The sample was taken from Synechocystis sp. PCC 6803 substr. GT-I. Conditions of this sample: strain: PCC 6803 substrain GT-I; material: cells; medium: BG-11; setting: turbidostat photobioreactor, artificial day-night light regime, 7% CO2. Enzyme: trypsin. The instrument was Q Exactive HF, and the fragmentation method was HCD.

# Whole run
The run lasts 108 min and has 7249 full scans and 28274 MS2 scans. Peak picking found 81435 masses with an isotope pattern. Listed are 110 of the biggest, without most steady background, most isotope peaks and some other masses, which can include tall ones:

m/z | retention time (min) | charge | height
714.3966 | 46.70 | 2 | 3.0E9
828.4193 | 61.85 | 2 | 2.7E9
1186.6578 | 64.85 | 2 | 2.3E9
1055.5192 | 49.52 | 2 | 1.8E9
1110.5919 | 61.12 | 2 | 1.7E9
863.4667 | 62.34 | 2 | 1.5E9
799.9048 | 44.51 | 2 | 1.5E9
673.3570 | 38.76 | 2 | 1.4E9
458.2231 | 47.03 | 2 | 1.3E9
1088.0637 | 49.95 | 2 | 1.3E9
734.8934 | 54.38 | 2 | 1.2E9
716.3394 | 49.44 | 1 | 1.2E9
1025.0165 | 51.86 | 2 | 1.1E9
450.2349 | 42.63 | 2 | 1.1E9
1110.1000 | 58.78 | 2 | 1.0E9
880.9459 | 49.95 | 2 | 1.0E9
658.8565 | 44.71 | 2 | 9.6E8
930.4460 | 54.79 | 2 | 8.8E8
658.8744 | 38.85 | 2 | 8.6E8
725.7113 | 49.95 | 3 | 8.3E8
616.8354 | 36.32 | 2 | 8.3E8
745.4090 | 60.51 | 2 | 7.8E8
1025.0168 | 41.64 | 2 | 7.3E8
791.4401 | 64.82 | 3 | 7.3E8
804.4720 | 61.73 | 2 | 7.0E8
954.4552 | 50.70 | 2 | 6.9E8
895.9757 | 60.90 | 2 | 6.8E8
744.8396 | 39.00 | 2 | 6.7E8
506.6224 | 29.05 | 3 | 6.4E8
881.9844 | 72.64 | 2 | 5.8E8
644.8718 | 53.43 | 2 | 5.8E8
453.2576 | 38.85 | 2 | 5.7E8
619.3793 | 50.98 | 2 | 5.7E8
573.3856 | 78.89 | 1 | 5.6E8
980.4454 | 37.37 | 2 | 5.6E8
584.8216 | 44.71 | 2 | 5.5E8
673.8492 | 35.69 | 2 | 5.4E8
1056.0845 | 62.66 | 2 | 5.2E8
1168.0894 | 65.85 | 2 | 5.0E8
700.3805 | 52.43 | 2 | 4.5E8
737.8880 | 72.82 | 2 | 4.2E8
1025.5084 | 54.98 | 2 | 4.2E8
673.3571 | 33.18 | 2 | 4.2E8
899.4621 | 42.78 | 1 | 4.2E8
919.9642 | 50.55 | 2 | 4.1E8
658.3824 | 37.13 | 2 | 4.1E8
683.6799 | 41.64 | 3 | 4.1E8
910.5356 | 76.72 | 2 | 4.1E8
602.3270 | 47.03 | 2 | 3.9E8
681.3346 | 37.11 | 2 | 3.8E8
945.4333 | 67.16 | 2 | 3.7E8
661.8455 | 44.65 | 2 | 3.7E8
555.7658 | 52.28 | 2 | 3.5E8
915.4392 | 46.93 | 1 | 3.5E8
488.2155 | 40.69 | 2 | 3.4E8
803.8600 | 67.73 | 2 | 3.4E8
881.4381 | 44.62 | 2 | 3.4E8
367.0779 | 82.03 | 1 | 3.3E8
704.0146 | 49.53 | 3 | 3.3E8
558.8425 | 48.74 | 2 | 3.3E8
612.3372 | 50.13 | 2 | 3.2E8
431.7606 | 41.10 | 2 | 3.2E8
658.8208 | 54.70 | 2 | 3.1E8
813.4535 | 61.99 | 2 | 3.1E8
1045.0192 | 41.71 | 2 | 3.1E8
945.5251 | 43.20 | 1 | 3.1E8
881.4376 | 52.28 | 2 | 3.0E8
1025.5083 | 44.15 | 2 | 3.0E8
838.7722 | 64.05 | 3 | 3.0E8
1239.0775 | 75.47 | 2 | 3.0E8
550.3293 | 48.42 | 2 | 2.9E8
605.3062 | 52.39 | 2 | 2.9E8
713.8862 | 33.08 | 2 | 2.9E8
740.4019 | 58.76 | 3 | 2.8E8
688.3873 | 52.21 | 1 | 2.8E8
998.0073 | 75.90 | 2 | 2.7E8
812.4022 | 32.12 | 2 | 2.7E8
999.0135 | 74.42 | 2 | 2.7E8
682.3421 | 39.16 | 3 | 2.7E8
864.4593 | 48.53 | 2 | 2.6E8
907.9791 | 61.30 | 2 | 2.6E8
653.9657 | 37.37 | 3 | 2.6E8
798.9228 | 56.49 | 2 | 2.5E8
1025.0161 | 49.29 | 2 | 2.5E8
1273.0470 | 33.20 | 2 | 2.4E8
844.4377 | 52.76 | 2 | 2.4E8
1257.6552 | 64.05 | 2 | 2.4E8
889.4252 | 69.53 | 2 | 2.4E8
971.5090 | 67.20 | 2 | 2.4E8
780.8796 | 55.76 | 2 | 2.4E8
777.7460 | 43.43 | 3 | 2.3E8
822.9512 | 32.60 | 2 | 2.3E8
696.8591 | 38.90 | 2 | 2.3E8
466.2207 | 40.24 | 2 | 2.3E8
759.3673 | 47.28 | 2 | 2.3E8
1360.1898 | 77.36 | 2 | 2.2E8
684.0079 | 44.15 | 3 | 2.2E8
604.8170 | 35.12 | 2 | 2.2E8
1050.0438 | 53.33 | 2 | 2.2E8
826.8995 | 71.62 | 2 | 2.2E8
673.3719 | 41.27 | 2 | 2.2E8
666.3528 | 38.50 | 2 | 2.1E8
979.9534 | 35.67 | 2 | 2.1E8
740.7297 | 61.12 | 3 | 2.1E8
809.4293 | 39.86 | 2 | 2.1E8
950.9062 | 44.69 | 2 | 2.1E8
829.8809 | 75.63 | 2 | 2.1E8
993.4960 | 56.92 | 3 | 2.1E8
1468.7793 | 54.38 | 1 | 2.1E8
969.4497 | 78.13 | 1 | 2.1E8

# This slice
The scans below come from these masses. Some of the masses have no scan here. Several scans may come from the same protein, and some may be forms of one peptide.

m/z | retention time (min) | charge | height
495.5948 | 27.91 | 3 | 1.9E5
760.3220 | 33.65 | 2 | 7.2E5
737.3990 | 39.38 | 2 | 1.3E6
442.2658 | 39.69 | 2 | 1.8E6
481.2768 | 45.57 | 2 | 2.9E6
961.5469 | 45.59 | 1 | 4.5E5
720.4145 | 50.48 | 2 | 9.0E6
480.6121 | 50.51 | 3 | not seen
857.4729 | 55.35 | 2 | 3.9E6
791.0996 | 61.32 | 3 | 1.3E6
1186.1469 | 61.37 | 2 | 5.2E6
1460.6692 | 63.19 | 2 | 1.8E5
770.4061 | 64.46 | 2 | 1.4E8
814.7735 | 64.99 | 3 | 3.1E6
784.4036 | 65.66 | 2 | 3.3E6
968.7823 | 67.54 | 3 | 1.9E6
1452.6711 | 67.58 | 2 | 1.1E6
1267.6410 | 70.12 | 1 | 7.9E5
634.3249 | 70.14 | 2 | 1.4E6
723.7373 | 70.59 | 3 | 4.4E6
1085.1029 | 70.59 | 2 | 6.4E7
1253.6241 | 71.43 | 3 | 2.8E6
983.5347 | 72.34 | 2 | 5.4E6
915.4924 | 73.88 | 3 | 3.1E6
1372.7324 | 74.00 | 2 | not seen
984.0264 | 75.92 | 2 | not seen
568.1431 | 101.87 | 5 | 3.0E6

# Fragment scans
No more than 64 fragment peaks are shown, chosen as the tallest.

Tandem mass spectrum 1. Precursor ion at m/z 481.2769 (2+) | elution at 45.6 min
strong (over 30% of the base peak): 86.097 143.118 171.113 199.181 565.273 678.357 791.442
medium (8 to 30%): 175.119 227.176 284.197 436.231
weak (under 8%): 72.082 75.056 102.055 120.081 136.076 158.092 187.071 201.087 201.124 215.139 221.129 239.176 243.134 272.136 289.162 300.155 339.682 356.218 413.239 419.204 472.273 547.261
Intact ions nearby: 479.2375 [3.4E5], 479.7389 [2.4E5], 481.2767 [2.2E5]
Fragment annotation:
mz,ion
175.119,y1
289.162,y2
436.231,y3
565.273,y4
678.357,y5
339.682,y5^2
791.442,y6
171.113,b2
284.197,b3
158.092,y1-NH3
272.136,y2-NH3
419.204,y3-NH3
547.261,y4-H2O
143.118,a2
472.273,precursor-H2O^2
199.181,int. IL-CO
215.139,int. IE-CO
227.176,int. IL
243.134,int. IE
356.218,int. LIE
86.097,Imm-L/I
102.055,Imm-E
120.081,Imm-F
Proposed peptide: GILIEFNR
Probability correct: 0.99
Protein: Photosystem I reaction center subunit IX (psaJ, Q55329)

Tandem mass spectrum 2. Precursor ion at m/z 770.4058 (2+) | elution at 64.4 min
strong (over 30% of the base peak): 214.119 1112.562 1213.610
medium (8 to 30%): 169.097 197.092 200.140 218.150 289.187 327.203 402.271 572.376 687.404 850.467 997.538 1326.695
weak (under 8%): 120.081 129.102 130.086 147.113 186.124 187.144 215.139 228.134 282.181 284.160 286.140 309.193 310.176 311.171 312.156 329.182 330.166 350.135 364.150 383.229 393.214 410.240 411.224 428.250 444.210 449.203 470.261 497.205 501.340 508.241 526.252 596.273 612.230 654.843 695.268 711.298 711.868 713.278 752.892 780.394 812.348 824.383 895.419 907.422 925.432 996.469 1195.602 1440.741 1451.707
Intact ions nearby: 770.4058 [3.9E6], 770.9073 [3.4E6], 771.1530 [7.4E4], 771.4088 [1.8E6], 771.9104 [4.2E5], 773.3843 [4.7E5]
Fragment annotation:
mz,ion
147.113,y1
218.150,y2
289.187,y3
402.271,y4
501.340,y5
572.376,y6
687.404,y7
850.467,y8
997.538,y9
1112.562,y10
1213.610,y11
1326.695,y12
1440.741,y13
214.119,b2
327.203,b3
428.250,b4
129.102,y1-H2O
130.086,y1-NH3
200.140,y2-H2O
1195.602,y11-H2O
654.843,y12-H2O^2
711.868,y13-H2O^2
197.092,b2-NH3
309.193,b3-H2O
310.176,b3-NH3
410.240,b4-H2O
411.224,b4-NH3
526.252,b5-NH3
186.124,a2
187.144,int. LT-CO
215.139,int. LT
228.134,int. NL
286.140,int. DAV
311.171,int. NLT-H2O
312.156,int. LTD-H2O
329.182,int. NLT
330.166,int. LTD
350.135,int. YDA
364.150,int. TDF
444.210,int. NLTD
449.203,int. YDAV
497.205,int. FYDA
120.081,Imm-F
Proposed peptide: VNLTDFYDAVLAAK
Probability correct: 0.99
Protein: Sll0359 protein (sll0359, P74426)

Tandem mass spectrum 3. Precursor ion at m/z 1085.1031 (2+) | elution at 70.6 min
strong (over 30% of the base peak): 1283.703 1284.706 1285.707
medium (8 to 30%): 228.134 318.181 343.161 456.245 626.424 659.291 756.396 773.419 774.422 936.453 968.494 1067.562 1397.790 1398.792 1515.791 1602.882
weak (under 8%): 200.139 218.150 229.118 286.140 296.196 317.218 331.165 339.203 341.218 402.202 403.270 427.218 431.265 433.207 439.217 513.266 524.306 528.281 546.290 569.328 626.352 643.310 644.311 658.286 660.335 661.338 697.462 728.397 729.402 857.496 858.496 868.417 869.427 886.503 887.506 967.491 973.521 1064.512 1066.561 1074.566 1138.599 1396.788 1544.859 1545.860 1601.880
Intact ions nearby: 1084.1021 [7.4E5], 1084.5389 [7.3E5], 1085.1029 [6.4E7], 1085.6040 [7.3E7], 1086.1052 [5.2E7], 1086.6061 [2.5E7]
Fragment annotation:
mz,ion
218.150,y2
317.218,y3
626.424,y6
697.462,y7
857.496,y8
1283.703,y12
1396.788,y13
228.134,b2
341.218,b3
456.245,b4
569.328,b5
626.352,b6
773.419,b7
886.503,b8
528.281,y10-H2O^2
439.217,b4-NH3
756.396,b7-NH3
200.139,a2
286.140,int. DLG
318.181,int. LGF
343.161,int. NLD
427.218,int. PLTD
431.265,int. LGFI
433.207,int. DLGF
658.286,int. PLTDC(cam)A
Proposed peptide: INLDLGFIPLTDC(cam)APLVVAK
Probability correct: 0.99
Protein: Nitrate import ATP-binding protein NrtC (nrtC, P73450)

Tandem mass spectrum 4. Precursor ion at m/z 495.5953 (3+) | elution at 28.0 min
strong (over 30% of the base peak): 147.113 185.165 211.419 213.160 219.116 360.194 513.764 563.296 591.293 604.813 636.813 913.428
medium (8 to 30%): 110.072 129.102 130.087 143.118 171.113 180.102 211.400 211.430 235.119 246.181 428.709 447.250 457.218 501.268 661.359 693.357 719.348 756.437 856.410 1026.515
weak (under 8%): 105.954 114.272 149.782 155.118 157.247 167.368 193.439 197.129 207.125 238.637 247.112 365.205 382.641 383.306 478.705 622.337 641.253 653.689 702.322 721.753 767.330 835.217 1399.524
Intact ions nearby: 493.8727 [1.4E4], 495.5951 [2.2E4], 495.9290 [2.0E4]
Fragment annotation:
mz,ion
147.113,y1
246.181,y2
591.293,y6
719.348,y7
856.410,y8
428.709,y8^2
913.428,y9
457.218,y9^2
1026.515,y10
513.764,y10^2
563.296,y11^2
636.813,y12^2
693.357,y13^2
213.160,b2
360.194,b3
129.102,y1-H2O
130.087,y1-NH3
702.322,y7-NH3
604.813,y12-CH4SO^2
661.359,y13-CH4SO^2
185.165,a2
143.118,int. LG-CO
171.113,int. LG
219.116,int. M(ox)V-CO
247.112,int. M(ox)V
110.072,Imm-H
Proposed peptide: VLM(ox)VLGHQGC(cam)GAVK
Probability correct: 0.99
Protein: carbonic anhydrase (icfA, Q55136)

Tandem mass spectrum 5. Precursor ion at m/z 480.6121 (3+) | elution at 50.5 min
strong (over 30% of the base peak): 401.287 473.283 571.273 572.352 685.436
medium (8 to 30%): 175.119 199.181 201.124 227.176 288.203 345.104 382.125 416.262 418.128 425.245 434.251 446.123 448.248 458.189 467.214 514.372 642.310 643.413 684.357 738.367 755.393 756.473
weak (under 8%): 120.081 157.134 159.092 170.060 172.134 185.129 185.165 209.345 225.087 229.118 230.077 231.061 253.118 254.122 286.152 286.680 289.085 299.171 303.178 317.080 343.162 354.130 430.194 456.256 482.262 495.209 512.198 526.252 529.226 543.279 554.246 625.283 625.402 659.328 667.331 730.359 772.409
Fragment annotation:
mz,ion
175.119,y1
303.178,y2
416.262,y3
473.283,y4
572.352,y5
286.680,y5^2
685.436,y6
756.473,y7
227.176,b2
571.273,b5
684.357,b6
755.393,b7
286.152,y2-NH3
456.256,y4-NH3
554.246,b5-NH3
667.331,b6-NH3
738.367,b7-NH3
199.181,a2
543.279,a5
157.134,int. IA-CO
185.129,int. IA
201.124,int. ID-CO
229.118,int. ID
230.077,int. DN
231.061,int. DD
299.171,int. NIA
343.162,int. DNI
345.104,int. DDN
458.189,int. IDDN
Proposed peptide: IIDDNIALVGLQR
Probability correct: 0.99
Protein: Nitrate import ATP-binding protein NrtC (nrtC, P73450)

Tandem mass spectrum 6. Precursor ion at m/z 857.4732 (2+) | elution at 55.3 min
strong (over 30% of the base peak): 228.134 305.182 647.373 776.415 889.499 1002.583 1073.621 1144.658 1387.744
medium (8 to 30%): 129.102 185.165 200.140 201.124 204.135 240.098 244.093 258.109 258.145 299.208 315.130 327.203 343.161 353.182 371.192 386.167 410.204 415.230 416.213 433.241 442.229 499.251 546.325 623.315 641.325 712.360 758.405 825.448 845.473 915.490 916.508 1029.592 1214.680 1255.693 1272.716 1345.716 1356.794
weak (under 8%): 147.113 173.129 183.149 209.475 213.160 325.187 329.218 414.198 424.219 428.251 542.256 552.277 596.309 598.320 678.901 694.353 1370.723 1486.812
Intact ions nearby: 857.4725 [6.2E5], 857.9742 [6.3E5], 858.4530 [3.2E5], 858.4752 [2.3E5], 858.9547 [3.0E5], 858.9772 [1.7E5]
Fragment annotation:
mz,ion
147.113,y1
204.135,y2
305.182,y3
433.241,y4
546.325,y5
647.373,y6
776.415,y7
889.499,y8
1002.583,y9
1073.621,y10
1144.658,y11
1272.716,y12
1387.744,y13
1486.812,y14
228.134,b3
327.203,b4
442.229,b5
641.325,b7
712.360,b8
825.448,b9
129.102,y1-H2O
415.230,y4-H2O
416.213,y4-NH3
758.405,y7-H2O
1255.693,y12-NH3
1370.723,y13-NH3
424.219,b5-H2O
552.277,b6-H2O
623.315,b7-H2O
694.353,b8-H2O
200.140,a3
299.208,a4
185.165,int. LV-CO
213.160,int. LV
244.093,int. DQ
315.130,int. DQA
343.161,int. VDQ
386.167,int. DQAA
414.198,int. VDQA
Proposed peptide: GGLVDQAALIETLQTGK
Probability correct: 0.99
Protein: D-isomer specific 2-hydroxyacid dehydrogenase family (slr2123, P73990)

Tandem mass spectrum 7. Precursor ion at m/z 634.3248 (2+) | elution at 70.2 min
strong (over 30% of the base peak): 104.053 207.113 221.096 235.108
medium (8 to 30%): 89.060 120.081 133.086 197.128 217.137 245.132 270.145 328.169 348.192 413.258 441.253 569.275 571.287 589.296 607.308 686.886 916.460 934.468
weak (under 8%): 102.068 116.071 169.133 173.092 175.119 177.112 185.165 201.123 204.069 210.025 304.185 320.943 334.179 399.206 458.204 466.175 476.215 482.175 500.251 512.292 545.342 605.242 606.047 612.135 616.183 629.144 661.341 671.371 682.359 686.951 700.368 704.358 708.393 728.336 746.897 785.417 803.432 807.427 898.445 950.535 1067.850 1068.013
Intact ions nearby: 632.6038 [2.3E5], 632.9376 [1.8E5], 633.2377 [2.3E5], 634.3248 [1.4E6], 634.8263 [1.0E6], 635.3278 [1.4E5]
Fragment annotation:
mz,ion
221.096,y2
334.179,y3
661.341,y6
235.108,b2
348.192,b3
607.308,b6
704.358,b7
803.432,b8
934.468,b9
589.296,b6-H2O
785.417,b8-H2O
916.460,b9-H2O
207.113,a2
169.133,int. PV-CO
173.092,int. TA
197.128,int. PV
201.123,int. LS
217.137,int. MI-CO
245.132,int. MI
270.145,int. TAP
328.169,int. PVM
399.206,int. APVM
441.253,int. PVMI
104.053,Imm-M
120.081,Imm-F
Proposed peptide: SFLSTAPVMIMA
Probability correct: 0.99
Protein: Photosystem I reaction center subunit IX (psaJ, Q55329)

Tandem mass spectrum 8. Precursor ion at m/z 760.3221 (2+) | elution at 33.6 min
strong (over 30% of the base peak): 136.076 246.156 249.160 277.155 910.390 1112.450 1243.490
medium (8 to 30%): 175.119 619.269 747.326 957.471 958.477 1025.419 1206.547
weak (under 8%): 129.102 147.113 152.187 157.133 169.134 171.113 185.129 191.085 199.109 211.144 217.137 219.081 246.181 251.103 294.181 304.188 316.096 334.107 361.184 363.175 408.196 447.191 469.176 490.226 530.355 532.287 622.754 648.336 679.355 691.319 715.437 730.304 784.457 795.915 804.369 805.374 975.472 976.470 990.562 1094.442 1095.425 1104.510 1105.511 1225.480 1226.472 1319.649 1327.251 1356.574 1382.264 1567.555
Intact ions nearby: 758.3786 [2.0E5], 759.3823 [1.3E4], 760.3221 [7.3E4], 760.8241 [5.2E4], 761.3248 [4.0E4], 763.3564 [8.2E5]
Fragment annotation:
mz,ion
175.119,y1
246.156,y2
361.184,y3
490.226,y4
619.269,y5
747.326,y6
910.390,y7
1025.419,y8
1112.450,y9
1243.490,y10
1356.574,y11
277.155,b2
408.196,b3
730.304,y6-NH3
1094.442,y9-H2O
1095.425,y9-NH3
1225.480,y10-H2O
1226.472,y10-NH3
249.160,a2
191.085,int. MS-CO
219.081,int. MS
316.096,int. MSD-H2O
334.107,int. MSD
447.191,int. LMSD
136.076,Imm-Y
Proposed peptide: YLMSDYQEEDAR
Probability correct: 0.99
Protein: Slr0727 protein (slr0727, P72671)

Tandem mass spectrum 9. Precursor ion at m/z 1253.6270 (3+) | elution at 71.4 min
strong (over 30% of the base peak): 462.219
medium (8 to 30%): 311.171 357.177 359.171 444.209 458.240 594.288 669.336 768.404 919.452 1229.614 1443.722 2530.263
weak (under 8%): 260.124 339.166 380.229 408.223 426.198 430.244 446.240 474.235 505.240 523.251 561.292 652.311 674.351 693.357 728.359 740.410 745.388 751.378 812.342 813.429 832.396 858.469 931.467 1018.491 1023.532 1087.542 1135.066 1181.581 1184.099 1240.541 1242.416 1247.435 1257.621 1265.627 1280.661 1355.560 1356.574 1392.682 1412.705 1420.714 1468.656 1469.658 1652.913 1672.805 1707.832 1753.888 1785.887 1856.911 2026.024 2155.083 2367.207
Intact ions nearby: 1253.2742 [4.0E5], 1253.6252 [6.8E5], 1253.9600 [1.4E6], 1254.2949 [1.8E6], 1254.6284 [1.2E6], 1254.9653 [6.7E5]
Fragment annotation:
mz,ion
462.219,y5
561.292,y6
919.452,y9
1229.614,y12
1392.682,y13
674.351,b6
745.388,b7
858.469,b8
1087.542,b10
2026.024,b18
2367.207,b21
1184.099,b21^2
2530.263,b22
1265.627,b22^2
1420.714,b25^2
260.124,y3-H2O
444.209,y5-H2O
728.359,b7-NH3
311.171,int. PNV
357.177,int. DIQ
359.171,int. PNF
408.223,int. PNVP
446.240,int. IANF
458.240,int. VPNF
474.235,int. NVYP
505.240,int. QNVY
669.336,int. PNVPNF
Proposed peptide: IDIANFALNDPNTIREDIQNVYPNVPNFVPSATS
Probability correct: 0.90
Protein: Sll1306 protein (sll1306, P73597)

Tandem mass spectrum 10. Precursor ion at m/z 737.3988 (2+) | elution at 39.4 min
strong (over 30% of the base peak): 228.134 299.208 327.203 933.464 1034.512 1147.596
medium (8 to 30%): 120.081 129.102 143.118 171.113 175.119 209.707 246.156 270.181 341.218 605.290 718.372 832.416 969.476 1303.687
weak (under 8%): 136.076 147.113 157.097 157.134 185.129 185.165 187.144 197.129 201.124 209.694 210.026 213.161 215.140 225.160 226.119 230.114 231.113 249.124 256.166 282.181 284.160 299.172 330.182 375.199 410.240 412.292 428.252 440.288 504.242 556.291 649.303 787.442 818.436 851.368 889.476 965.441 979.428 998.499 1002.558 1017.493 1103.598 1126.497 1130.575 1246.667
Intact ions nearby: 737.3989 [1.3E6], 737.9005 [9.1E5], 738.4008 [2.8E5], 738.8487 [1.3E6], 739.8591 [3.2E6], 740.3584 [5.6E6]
Fragment annotation:
mz,ion
175.119,y1
246.156,y2
375.199,y3
504.242,y4
605.290,y5
718.372,y6
832.416,y7
933.464,y8
1034.512,y9
1147.596,y10
1246.667,y11
1303.687,y12
171.113,b2
228.134,b3
327.203,b4
440.288,b5
1017.493,y9-NH3
1130.575,y10-NH3
143.118,a2
299.208,a4
412.292,a5
129.102,int. VG-CO
157.097,int. VG
185.165,int. VI-CO
187.144,int. IT-CO
197.129,int. IT-H2O
213.161,int. VI
215.140,int. IT
256.166,int. VGV
270.181,int. GVI
Proposed peptide: AVGVITTNLTEEAR
Probability correct: 0.99
Protein: 33 kDa chaperonin (hslO, P73910)

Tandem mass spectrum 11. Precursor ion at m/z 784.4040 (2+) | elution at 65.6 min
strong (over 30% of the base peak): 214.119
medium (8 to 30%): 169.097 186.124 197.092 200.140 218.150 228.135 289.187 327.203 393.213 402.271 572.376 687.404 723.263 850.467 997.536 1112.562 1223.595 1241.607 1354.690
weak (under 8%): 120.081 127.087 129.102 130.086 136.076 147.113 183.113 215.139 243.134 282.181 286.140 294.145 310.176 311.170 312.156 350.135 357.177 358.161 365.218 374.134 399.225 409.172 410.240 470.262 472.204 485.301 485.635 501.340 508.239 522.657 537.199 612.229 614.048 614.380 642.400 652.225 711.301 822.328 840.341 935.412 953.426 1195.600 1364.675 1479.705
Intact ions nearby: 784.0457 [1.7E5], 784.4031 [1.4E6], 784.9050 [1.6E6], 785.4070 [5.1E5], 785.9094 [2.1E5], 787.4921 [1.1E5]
Relative to scan 2, this peptide measures about 28.00 Da heavier. Recurring here: that scan's y3, y4, y5, y6, y7, y8, y9 and y10. Shifted by that mass: scan 2's y11 to 1241.607, y12 to 1354.690.
Fragment annotation:
mz,ion
147.113,y1
218.150,y2
289.187,y3
402.271,y4
501.340,y5
572.376,y6
687.404,y7
850.467,y8
997.536,y9
1112.562,y10
1241.607,y11
1354.690,y12
214.119,b2
327.203,b3
129.102,y1-H2O
130.086,y1-NH3
200.140,y2-H2O
1223.595,y11-H2O
197.092,b2-NH3
310.176,b3-NH3
186.124,a2
215.139,int. LT(fo)-CO
228.135,int. NL
243.134,int. LT(fo)
286.140,int. DAV
350.135,int. YDA
357.177,int. NLT(fo)
358.161,int. LT(fo)D
399.225,int. DAVL
472.204,int. NLT(fo)D
120.081,Imm-F
136.076,Imm-Y
Proposed peptide: VNLT(fo)DFYDAVLAAK
Probability correct: 0.90
Protein: Sll0359 protein (sll0359, P74426)

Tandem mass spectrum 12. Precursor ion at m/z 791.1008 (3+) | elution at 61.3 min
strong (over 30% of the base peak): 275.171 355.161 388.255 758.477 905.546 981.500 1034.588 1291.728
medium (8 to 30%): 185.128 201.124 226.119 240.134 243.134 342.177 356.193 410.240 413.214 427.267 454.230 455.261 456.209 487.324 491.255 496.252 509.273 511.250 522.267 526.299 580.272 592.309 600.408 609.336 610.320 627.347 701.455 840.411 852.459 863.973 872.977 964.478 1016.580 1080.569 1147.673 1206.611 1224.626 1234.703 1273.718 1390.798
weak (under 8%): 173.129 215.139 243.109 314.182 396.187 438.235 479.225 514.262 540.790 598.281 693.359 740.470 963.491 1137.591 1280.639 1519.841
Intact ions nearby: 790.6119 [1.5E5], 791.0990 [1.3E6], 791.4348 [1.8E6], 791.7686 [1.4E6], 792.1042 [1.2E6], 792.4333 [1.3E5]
Fragment annotation:
mz,ion
275.171,y3
388.255,y4
487.324,y5
600.408,y6
701.455,y7
758.477,y8
905.546,y9
1034.588,y10
1147.673,y11
1234.703,y12
1291.728,y13
1390.798,y14
1519.841,y15
872.977,y17^2
185.128,b2
356.193,b4
455.261,b5
526.299,b6
627.347,b7
852.459,b9
981.500,b10
1080.569,b11
1137.591,b12
1224.626,b13
201.124,y2-NH3
740.470,y8-H2O
1016.580,y10-H2O
1273.718,y13-H2O
863.973,y17-H2O^2
438.235,b5-NH3
509.273,b6-NH3
609.336,b7-H2O
610.320,b7-NH3
963.491,b10-H2O
964.478,b10-NH3
1206.611,b13-H2O
427.267,a5
215.139,int. TL
226.119,int. PQ
243.109,int. AGN
243.134,int. LE
342.177,int. AGNV
355.161,int. PQE
454.230,int. PQEV
456.209,int. TPQE
511.250,int. PQEVG
598.281,int. PQEVGS
Proposed peptide: IAGNVATPQEVGSLEFGTLVLGAK
Probability correct: 0.99
Protein: carbonic anhydrase (icfA, Q55136)

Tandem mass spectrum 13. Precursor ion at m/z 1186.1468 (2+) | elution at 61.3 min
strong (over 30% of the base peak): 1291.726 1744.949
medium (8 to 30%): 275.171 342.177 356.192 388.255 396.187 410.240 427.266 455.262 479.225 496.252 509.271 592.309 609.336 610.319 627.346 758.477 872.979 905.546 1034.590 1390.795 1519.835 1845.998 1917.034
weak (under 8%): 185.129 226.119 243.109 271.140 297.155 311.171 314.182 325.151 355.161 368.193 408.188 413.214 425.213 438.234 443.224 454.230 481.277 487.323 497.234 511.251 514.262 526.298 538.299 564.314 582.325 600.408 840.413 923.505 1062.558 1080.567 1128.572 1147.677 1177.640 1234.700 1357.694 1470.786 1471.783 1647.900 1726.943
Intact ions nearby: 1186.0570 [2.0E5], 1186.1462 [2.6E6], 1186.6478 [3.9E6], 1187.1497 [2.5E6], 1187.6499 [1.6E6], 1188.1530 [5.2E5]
The same neutral mass as scan 12, in a different charge state and at about the same time. Recurring here: scan 12's y9, y10, y11, y12, y13, y14, y15 and y17^2.
Fragment annotation:
mz,ion
275.171,y3
388.255,y4
487.323,y5
600.408,y6
758.477,y8
905.546,y9
1034.590,y10
1147.677,y11
1234.700,y12
1291.726,y13
1390.795,y14
1519.835,y15
1647.900,y16
1744.949,y17
872.979,y17^2
1845.998,y18
923.505,y18^2
1917.034,y19
185.129,b2
356.192,b4
455.262,b5
526.298,b6
627.346,b7
1080.567,b11
1726.943,y17-H2O
438.234,b5-NH3
509.271,b6-NH3
609.336,b7-H2O
610.319,b7-NH3
1062.558,b11-H2O
427.266,a5
1177.640,precursor-NH3^2
226.119,int. PQ
243.109,int. AGN
271.140,int. GNV
342.177,int. AGNV
355.161,int. PQE
454.230,int. PQEV
511.251,int. PQEVG
Proposed peptide: IAGNVATPQEVGSLEFGTLVLGAK
Probability correct: 0.99
Protein: carbonic anhydrase (icfA, Q55136)

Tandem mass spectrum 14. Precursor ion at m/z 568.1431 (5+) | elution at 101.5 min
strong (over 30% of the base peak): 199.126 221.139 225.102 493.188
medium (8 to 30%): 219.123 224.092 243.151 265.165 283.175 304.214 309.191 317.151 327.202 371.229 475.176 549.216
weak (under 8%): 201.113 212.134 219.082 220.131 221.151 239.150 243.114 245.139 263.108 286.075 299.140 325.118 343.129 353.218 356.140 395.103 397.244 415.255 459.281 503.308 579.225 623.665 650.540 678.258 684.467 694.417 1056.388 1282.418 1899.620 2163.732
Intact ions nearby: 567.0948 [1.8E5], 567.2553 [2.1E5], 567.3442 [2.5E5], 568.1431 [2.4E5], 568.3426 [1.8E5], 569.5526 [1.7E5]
Fragment annotation: no assignments
Proposed peptide: not identified

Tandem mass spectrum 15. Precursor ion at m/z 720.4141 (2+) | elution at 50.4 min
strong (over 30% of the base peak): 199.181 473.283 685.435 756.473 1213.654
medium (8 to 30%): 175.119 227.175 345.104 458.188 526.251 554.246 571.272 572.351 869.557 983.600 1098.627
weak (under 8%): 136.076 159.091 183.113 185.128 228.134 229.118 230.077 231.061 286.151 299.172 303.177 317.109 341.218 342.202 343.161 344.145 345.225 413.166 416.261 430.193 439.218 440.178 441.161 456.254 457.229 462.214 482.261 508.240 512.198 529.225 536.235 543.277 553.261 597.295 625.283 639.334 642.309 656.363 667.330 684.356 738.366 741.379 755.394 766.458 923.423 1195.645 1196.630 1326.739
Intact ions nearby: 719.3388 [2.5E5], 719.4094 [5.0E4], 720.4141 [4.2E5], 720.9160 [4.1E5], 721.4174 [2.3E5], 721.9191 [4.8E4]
Same neutral mass as scan 5, in a different charge state and at about the same time. Recurring here: scan 5's b7, y1, y2, y3, y4, y5, y6 and y7.
Fragment annotation:
mz,ion
175.119,y1
303.177,y2
416.261,y3
473.283,y4
572.351,y5
685.435,y6
756.473,y7
869.557,y8
983.600,y9
1098.627,y10
1213.654,y11
1326.739,y12
227.175,b2
342.202,b3
457.229,b4
571.272,b5
684.356,b6
755.394,b7
286.151,y2-NH3
456.254,y4-NH3
1195.645,y11-H2O
1196.630,y11-NH3
439.218,b4-H2O
553.261,b5-H2O
554.246,b5-NH3
667.330,b6-NH3
738.366,b7-NH3
199.181,a2
543.277,a5
656.363,a6
185.128,int. IA
228.134,int. NI
229.118,int. ID
230.077,int. DN
231.061,int. DD
299.172,int. NIA
341.218,int. ALVG
343.161,int. DNI
344.145,int. IDD
345.104,int. DDN
458.188,int. IDDN
Proposed peptide: IIDDNIALVGLQR
Probability correct: 0.99
Protein: Nitrate import ATP-binding protein NrtC (nrtC, P73450)

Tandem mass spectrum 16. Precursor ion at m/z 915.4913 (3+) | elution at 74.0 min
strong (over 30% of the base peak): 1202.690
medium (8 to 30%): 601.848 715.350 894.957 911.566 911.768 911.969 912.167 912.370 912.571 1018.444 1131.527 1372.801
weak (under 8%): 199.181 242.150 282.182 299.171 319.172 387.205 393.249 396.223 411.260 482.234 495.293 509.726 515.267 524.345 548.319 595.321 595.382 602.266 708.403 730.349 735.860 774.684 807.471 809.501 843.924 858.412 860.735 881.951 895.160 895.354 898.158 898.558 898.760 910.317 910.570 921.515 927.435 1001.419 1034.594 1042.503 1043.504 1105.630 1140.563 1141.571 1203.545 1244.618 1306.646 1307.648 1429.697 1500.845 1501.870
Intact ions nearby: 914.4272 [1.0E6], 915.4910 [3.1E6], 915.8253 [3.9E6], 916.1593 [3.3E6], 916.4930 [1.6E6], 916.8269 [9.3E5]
Fragment annotation:
mz,ion
319.172,y3
482.234,y4
595.321,y5
708.403,y6
807.471,y7
921.515,y8
1034.594,y9
1105.630,y10
1202.690,y11
601.848,y11^2
1372.801,y13
1500.845,y14
387.205,b3
515.267,b4
730.349,b6
858.412,b7
1018.444,b8
1131.527,b9
1244.618,b10
1429.697,b12
1001.419,b8-NH3
199.181,a2
242.150,int. LQ
282.182,int. LPA
299.171,int. LQG
396.223,int. QGLP
495.293,int. PALNV
Proposed peptide: ILC(cam)QNTQC(cam)LLQGLPALNVLLYGSR
Probability correct: 0.99
Protein: Slr0930 protein (slr0930, Q55502)

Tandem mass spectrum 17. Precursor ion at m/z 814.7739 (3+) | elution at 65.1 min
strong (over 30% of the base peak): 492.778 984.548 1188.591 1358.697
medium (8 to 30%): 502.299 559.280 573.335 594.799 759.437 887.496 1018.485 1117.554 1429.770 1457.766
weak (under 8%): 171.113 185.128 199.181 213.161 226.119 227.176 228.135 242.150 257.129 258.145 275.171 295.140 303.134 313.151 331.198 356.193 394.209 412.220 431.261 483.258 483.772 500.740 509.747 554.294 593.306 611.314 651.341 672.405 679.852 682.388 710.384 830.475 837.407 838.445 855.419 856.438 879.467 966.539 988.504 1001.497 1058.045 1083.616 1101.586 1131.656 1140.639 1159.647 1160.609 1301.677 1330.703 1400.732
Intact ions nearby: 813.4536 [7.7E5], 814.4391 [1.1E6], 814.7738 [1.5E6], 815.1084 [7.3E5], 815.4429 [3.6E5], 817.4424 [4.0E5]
Fragment annotation: no assignments
Proposed peptide: no reliable match

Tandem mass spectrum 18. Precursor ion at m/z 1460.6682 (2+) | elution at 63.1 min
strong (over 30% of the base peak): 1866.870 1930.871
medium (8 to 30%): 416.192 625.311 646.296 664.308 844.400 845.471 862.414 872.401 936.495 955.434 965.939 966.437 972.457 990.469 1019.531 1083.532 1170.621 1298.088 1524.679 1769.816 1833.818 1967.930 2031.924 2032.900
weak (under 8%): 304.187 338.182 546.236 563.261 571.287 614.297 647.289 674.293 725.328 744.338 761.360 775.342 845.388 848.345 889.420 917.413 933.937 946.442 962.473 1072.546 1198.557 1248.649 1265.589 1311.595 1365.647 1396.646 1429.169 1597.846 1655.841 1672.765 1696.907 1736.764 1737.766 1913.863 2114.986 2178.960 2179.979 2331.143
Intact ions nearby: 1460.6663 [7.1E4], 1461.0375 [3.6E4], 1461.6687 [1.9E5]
Fragment annotation:
mz,ion
338.182,y2
625.311,y4
936.495,y7
1083.532,y8
1198.557,y9
1524.679,y11
1736.764,y13
1833.818,y14
917.413,y14^2
1930.871,y15
965.939,y15^2
2031.924,y16
571.287,b6
889.420,b9
990.469,b10
1396.646,b14
1019.531,y8-CH4SO
1672.765,y13-CH4SO
1769.816,y14-CH4SO
1866.870,y15-CH4SO
933.937,y15-CH4SO^2
1967.930,y16-CH4SO
2114.986,y17-CH4SO
725.328,b8-NH3
872.401,b9-NH3
972.457,b10-H2O
962.473,a10
416.192,int. PFGN
563.261,int. PFGNF
614.297,int. PTPFGN
664.308,int. PFGNFT
966.437,y15^2 13C
1737.766,y13 13C
Proposed peptide: GAPTPFGNFTPPPDYYDM(ox)PTITWYR
Probability correct: 0.99
Protein: Sll1306 protein (sll1306, P73597)

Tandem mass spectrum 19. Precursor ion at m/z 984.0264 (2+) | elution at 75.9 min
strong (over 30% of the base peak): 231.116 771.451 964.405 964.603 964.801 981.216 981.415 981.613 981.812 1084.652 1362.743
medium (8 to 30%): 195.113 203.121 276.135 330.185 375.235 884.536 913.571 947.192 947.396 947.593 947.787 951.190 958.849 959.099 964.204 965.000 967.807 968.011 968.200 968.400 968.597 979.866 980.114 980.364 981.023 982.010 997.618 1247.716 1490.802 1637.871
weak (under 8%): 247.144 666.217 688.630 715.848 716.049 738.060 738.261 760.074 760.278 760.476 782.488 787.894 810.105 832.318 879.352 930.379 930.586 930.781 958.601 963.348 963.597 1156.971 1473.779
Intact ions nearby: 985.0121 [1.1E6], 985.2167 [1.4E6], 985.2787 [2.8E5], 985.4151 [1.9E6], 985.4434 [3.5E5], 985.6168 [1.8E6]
Fragment annotation:
mz,ion
375.235,y3
771.451,y6
884.536,y7
997.618,y8
1084.652,y9
1247.716,y10
1362.743,y11
1490.802,y12
1637.871,y13
231.116,b2
330.185,b3
1473.779,y12-NH3
203.121,a2
Proposed peptide: MVVFQN(deam)YSLLPWLTVR
Probability correct: 0.99
Protein: Nitrate import ATP-binding protein NrtC (nrtC, P73450)

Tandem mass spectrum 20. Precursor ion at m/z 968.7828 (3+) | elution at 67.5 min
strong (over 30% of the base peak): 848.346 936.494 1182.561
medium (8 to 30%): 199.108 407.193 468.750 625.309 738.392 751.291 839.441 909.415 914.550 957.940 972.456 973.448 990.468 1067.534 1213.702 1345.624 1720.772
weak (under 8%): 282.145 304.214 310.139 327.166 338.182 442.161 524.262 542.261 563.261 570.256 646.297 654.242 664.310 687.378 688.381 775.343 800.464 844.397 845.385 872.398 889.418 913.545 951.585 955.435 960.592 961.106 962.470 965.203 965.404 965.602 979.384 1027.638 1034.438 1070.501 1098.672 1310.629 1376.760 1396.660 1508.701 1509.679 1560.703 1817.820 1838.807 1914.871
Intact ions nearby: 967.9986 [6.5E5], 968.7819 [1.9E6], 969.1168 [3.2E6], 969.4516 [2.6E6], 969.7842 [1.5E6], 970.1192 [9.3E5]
Against scan 18, the neutral mass is about 16.00 Da lighter. Recurring here: scan 18's b9, b10, b14, y2, y4 and y7. Shifted by that mass, divided by the ion's charge: that scan's y8 to 1067.534, y9 to 1182.561, y13 to 1720.772, y14 to 1817.820, y14^2 to 909.415.
Fragment annotation:
mz,ion
338.182,y2
524.262,y3
625.309,y4
738.392,y5
839.441,y6
936.494,y7
468.750,y7^2
1067.534,y8
1182.561,y9
1345.624,y10
1720.772,y13
1817.820,y14
909.415,y14^2
1914.871,y15
957.940,y15^2
327.166,b4
889.418,b9
990.468,b10
1396.660,b14
664.310,y10-H2O^2
872.398,b9-NH3
972.456,b10-H2O
973.448,b10-NH3
1070.501,b11-NH3
962.470,a10
199.108,int. PT
310.139,int. PPD
407.193,int. PPPD
442.161,int. DYY
563.261,int. PFGNF
570.256,int. PPPDY
654.242,int. PDYYD
751.291,int. PPDYYD
Proposed peptide: GAPTPFGNFTPPPDYYDMPTITWYR
Probability correct: 0.99
Protein: Sll1306 protein (sll1306, P73597)

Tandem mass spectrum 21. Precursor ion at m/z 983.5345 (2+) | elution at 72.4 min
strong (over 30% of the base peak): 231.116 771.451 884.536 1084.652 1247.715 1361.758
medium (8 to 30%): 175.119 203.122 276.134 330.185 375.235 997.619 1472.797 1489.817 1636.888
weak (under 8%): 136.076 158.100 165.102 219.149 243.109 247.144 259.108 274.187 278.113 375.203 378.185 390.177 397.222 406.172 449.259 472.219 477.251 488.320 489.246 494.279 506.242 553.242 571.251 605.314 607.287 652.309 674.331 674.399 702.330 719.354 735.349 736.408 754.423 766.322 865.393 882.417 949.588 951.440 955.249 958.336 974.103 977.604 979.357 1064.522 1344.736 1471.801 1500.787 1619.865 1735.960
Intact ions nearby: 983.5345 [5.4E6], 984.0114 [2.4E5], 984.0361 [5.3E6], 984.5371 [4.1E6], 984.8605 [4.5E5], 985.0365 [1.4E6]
Against scan 19, the neutral mass is about 0.98 Da lighter. The peaks in common include that scan's b2, b3, y3, y6, y7, y8, y9 and y10. Shifted by that mass: that scan's y11 to 1361.758, y12 to 1489.817, y13 to 1636.888.
Fragment annotation:
mz,ion
175.119,y1
274.187,y2
375.235,y3
488.320,y4
674.399,y5
771.451,y6
884.536,y7
997.619,y8
1084.652,y9
1247.715,y10
1361.758,y11
1489.817,y12
1636.888,y13
1735.960,y14
231.116,b2
330.185,b3
477.251,b4
605.314,b5
719.354,b6
882.417,b7
754.423,y6-NH3
1344.736,y11-NH3
1471.801,y12-H2O
1472.797,y12-NH3
736.408,y12-H2O^2
1619.865,y13-NH3
702.330,b6-NH3
865.393,b7-NH3
951.440,b8-H2O
1064.522,b9-H2O
203.122,a2
449.259,a4
219.149,int. VF-CO
243.109,int. QN
247.144,int. VF
276.134,int. FQ
278.113,int. NY
375.203,int. VFQ
390.177,int. FQN
397.222,int. LPW
406.172,int. QNY
489.246,int. VFQN
553.242,int. FQNY
136.076,Imm-Y
Proposed peptide: MVVFQNYSLLPWLTVR
Probability correct: 0.99
Protein: Nitrate import ATP-binding protein NrtC (nrtC, P73450)

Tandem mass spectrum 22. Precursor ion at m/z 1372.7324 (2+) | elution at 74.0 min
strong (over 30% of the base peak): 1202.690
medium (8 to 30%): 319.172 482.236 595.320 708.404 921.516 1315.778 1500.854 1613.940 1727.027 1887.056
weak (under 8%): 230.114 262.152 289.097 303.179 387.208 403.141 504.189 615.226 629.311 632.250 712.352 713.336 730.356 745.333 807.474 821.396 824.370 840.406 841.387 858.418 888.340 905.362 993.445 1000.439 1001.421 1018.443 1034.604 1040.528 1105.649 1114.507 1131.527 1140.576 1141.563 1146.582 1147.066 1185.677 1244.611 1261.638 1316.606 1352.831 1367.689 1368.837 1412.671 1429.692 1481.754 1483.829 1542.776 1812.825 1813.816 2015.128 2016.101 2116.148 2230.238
Same neutral mass as scan 16, in a different charge state and at about the same time. Recurring here: that scan's y5, y6, y7, y8, y9, y10, y11 and y14.
Fragment annotation:
mz,ion
262.152,y2
319.172,y3
482.236,y4
595.320,y5
708.404,y6
807.474,y7
921.516,y8
1034.604,y9
1105.649,y10
1202.690,y11
1315.778,y12
1500.854,y14
1613.940,y15
1727.027,y16
1887.056,y17
2015.128,y18
2116.148,y19
387.208,b3
629.311,b5
730.356,b6
858.418,b7
1018.443,b8
1131.527,b9
1244.611,b10
1429.692,b12
1542.776,b13
1185.677,y11-NH3
1483.829,y14-NH3
712.352,b6-H2O
713.336,b6-NH3
840.406,b7-H2O
841.387,b7-NH3
1000.439,b8-H2O
1001.421,b8-NH3
1114.507,b9-NH3
1412.671,b12-NH3
230.114,int. TQ
289.097,int. C(cam)Q
403.141,int. C(cam)QN
504.189,int. C(cam)QNT
Proposed peptide: ILC(cam)QNTQC(cam)LLQGLPALNVLLYGSR
Probability correct: 0.99
Protein: Slr0930 protein (slr0930, Q55502)

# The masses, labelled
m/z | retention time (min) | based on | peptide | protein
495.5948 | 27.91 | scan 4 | VLM(ox)VLGHQGC(cam)GAVK | icfA
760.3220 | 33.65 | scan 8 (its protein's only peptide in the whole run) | YLMSDYQEEDAR | Slr0727 protein (P72671) (rests on one peptide)
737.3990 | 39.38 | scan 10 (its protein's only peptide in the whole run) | AVGVITTNLTEEAR | hslO (rests on one peptide)
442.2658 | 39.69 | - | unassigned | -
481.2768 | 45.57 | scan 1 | GILIEFNR | psaJ
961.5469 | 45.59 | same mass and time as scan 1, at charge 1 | GILIEFNR | psaJ
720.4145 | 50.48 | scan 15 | IIDDNIALVGLQR | nrtC
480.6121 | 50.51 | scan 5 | IIDDNIALVGLQR | nrtC
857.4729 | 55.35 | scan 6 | GGLVDQAALIETLQTGK | D-isomer specific 2-hydroxyacid dehydrogenase family (P73990)
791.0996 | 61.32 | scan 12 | IAGNVATPQEVGSLEFGTLVLGAK | icfA
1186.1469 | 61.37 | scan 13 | IAGNVATPQEVGSLEFGTLVLGAK | icfA
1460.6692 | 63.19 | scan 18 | GAPTPFGNFTPPPDYYDM(ox)PTITWYR | Sll1306 protein (P73597)
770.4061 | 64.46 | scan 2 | VNLTDFYDAVLAAK | Sll0359 protein (P74426)
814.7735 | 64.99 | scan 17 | unassigned | -
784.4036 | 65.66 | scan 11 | VNLT(fo)DFYDAVLAAK | Sll0359 protein (P74426)
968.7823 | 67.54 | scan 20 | GAPTPFGNFTPPPDYYDMPTITWYR | Sll1306 protein (P73597)
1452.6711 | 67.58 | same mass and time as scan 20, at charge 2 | GAPTPFGNFTPPPDYYDMPTITWYR | Sll1306 protein (P73597)
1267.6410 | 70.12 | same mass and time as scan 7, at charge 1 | SFLSTAPVMIMA | psaJ
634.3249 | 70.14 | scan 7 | SFLSTAPVMIMA | psaJ
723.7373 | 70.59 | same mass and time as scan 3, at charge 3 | INLDLGFIPLTDC(cam)APLVVAK | nrtC
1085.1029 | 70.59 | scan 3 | INLDLGFIPLTDC(cam)APLVVAK | nrtC
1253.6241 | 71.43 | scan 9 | IDIANFALNDPNTIREDIQNVYPNVPNFVPSATS | Sll1306 protein (P73597)
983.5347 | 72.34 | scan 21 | MVVFQNYSLLPWLTVR | nrtC
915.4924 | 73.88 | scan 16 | ILC(cam)QNTQC(cam)LLQGLPALNVLLYGSR | Slr0930 protein (Q55502)
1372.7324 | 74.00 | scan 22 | ILC(cam)QNTQC(cam)LLQGLPALNVLLYGSR | Slr0930 protein (Q55502)
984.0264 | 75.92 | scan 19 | MVVFQN(deam)YSLLPWLTVR | nrtC
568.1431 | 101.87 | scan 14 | unassigned | -

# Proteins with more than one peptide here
- Scans 1 and 7: 2 peptides of Photosystem I reaction center subunit IX (psaJ, Q55329). These scans cover residues 6-17 and 24-31 of its 40 residues.
- Scans 3, 5, 15, 19 and 21: 3 peptides of Nitrate import ATP-binding protein NrtC (nrtC, P73450). These scans cover residues 81-96, 118-130 and 281-300 of its 670 residues.
- Scans 4, 12 and 13: 2 peptides of carbonic anhydrase (icfA, Q55136). These scans cover residues 145-182 of its 263 residues.
- Scans 9, 18 and 20: 2 peptides of Sll1306 protein (sll1306, P73597). These scans cover residues 65-89 and 302-335 of its 335 residues.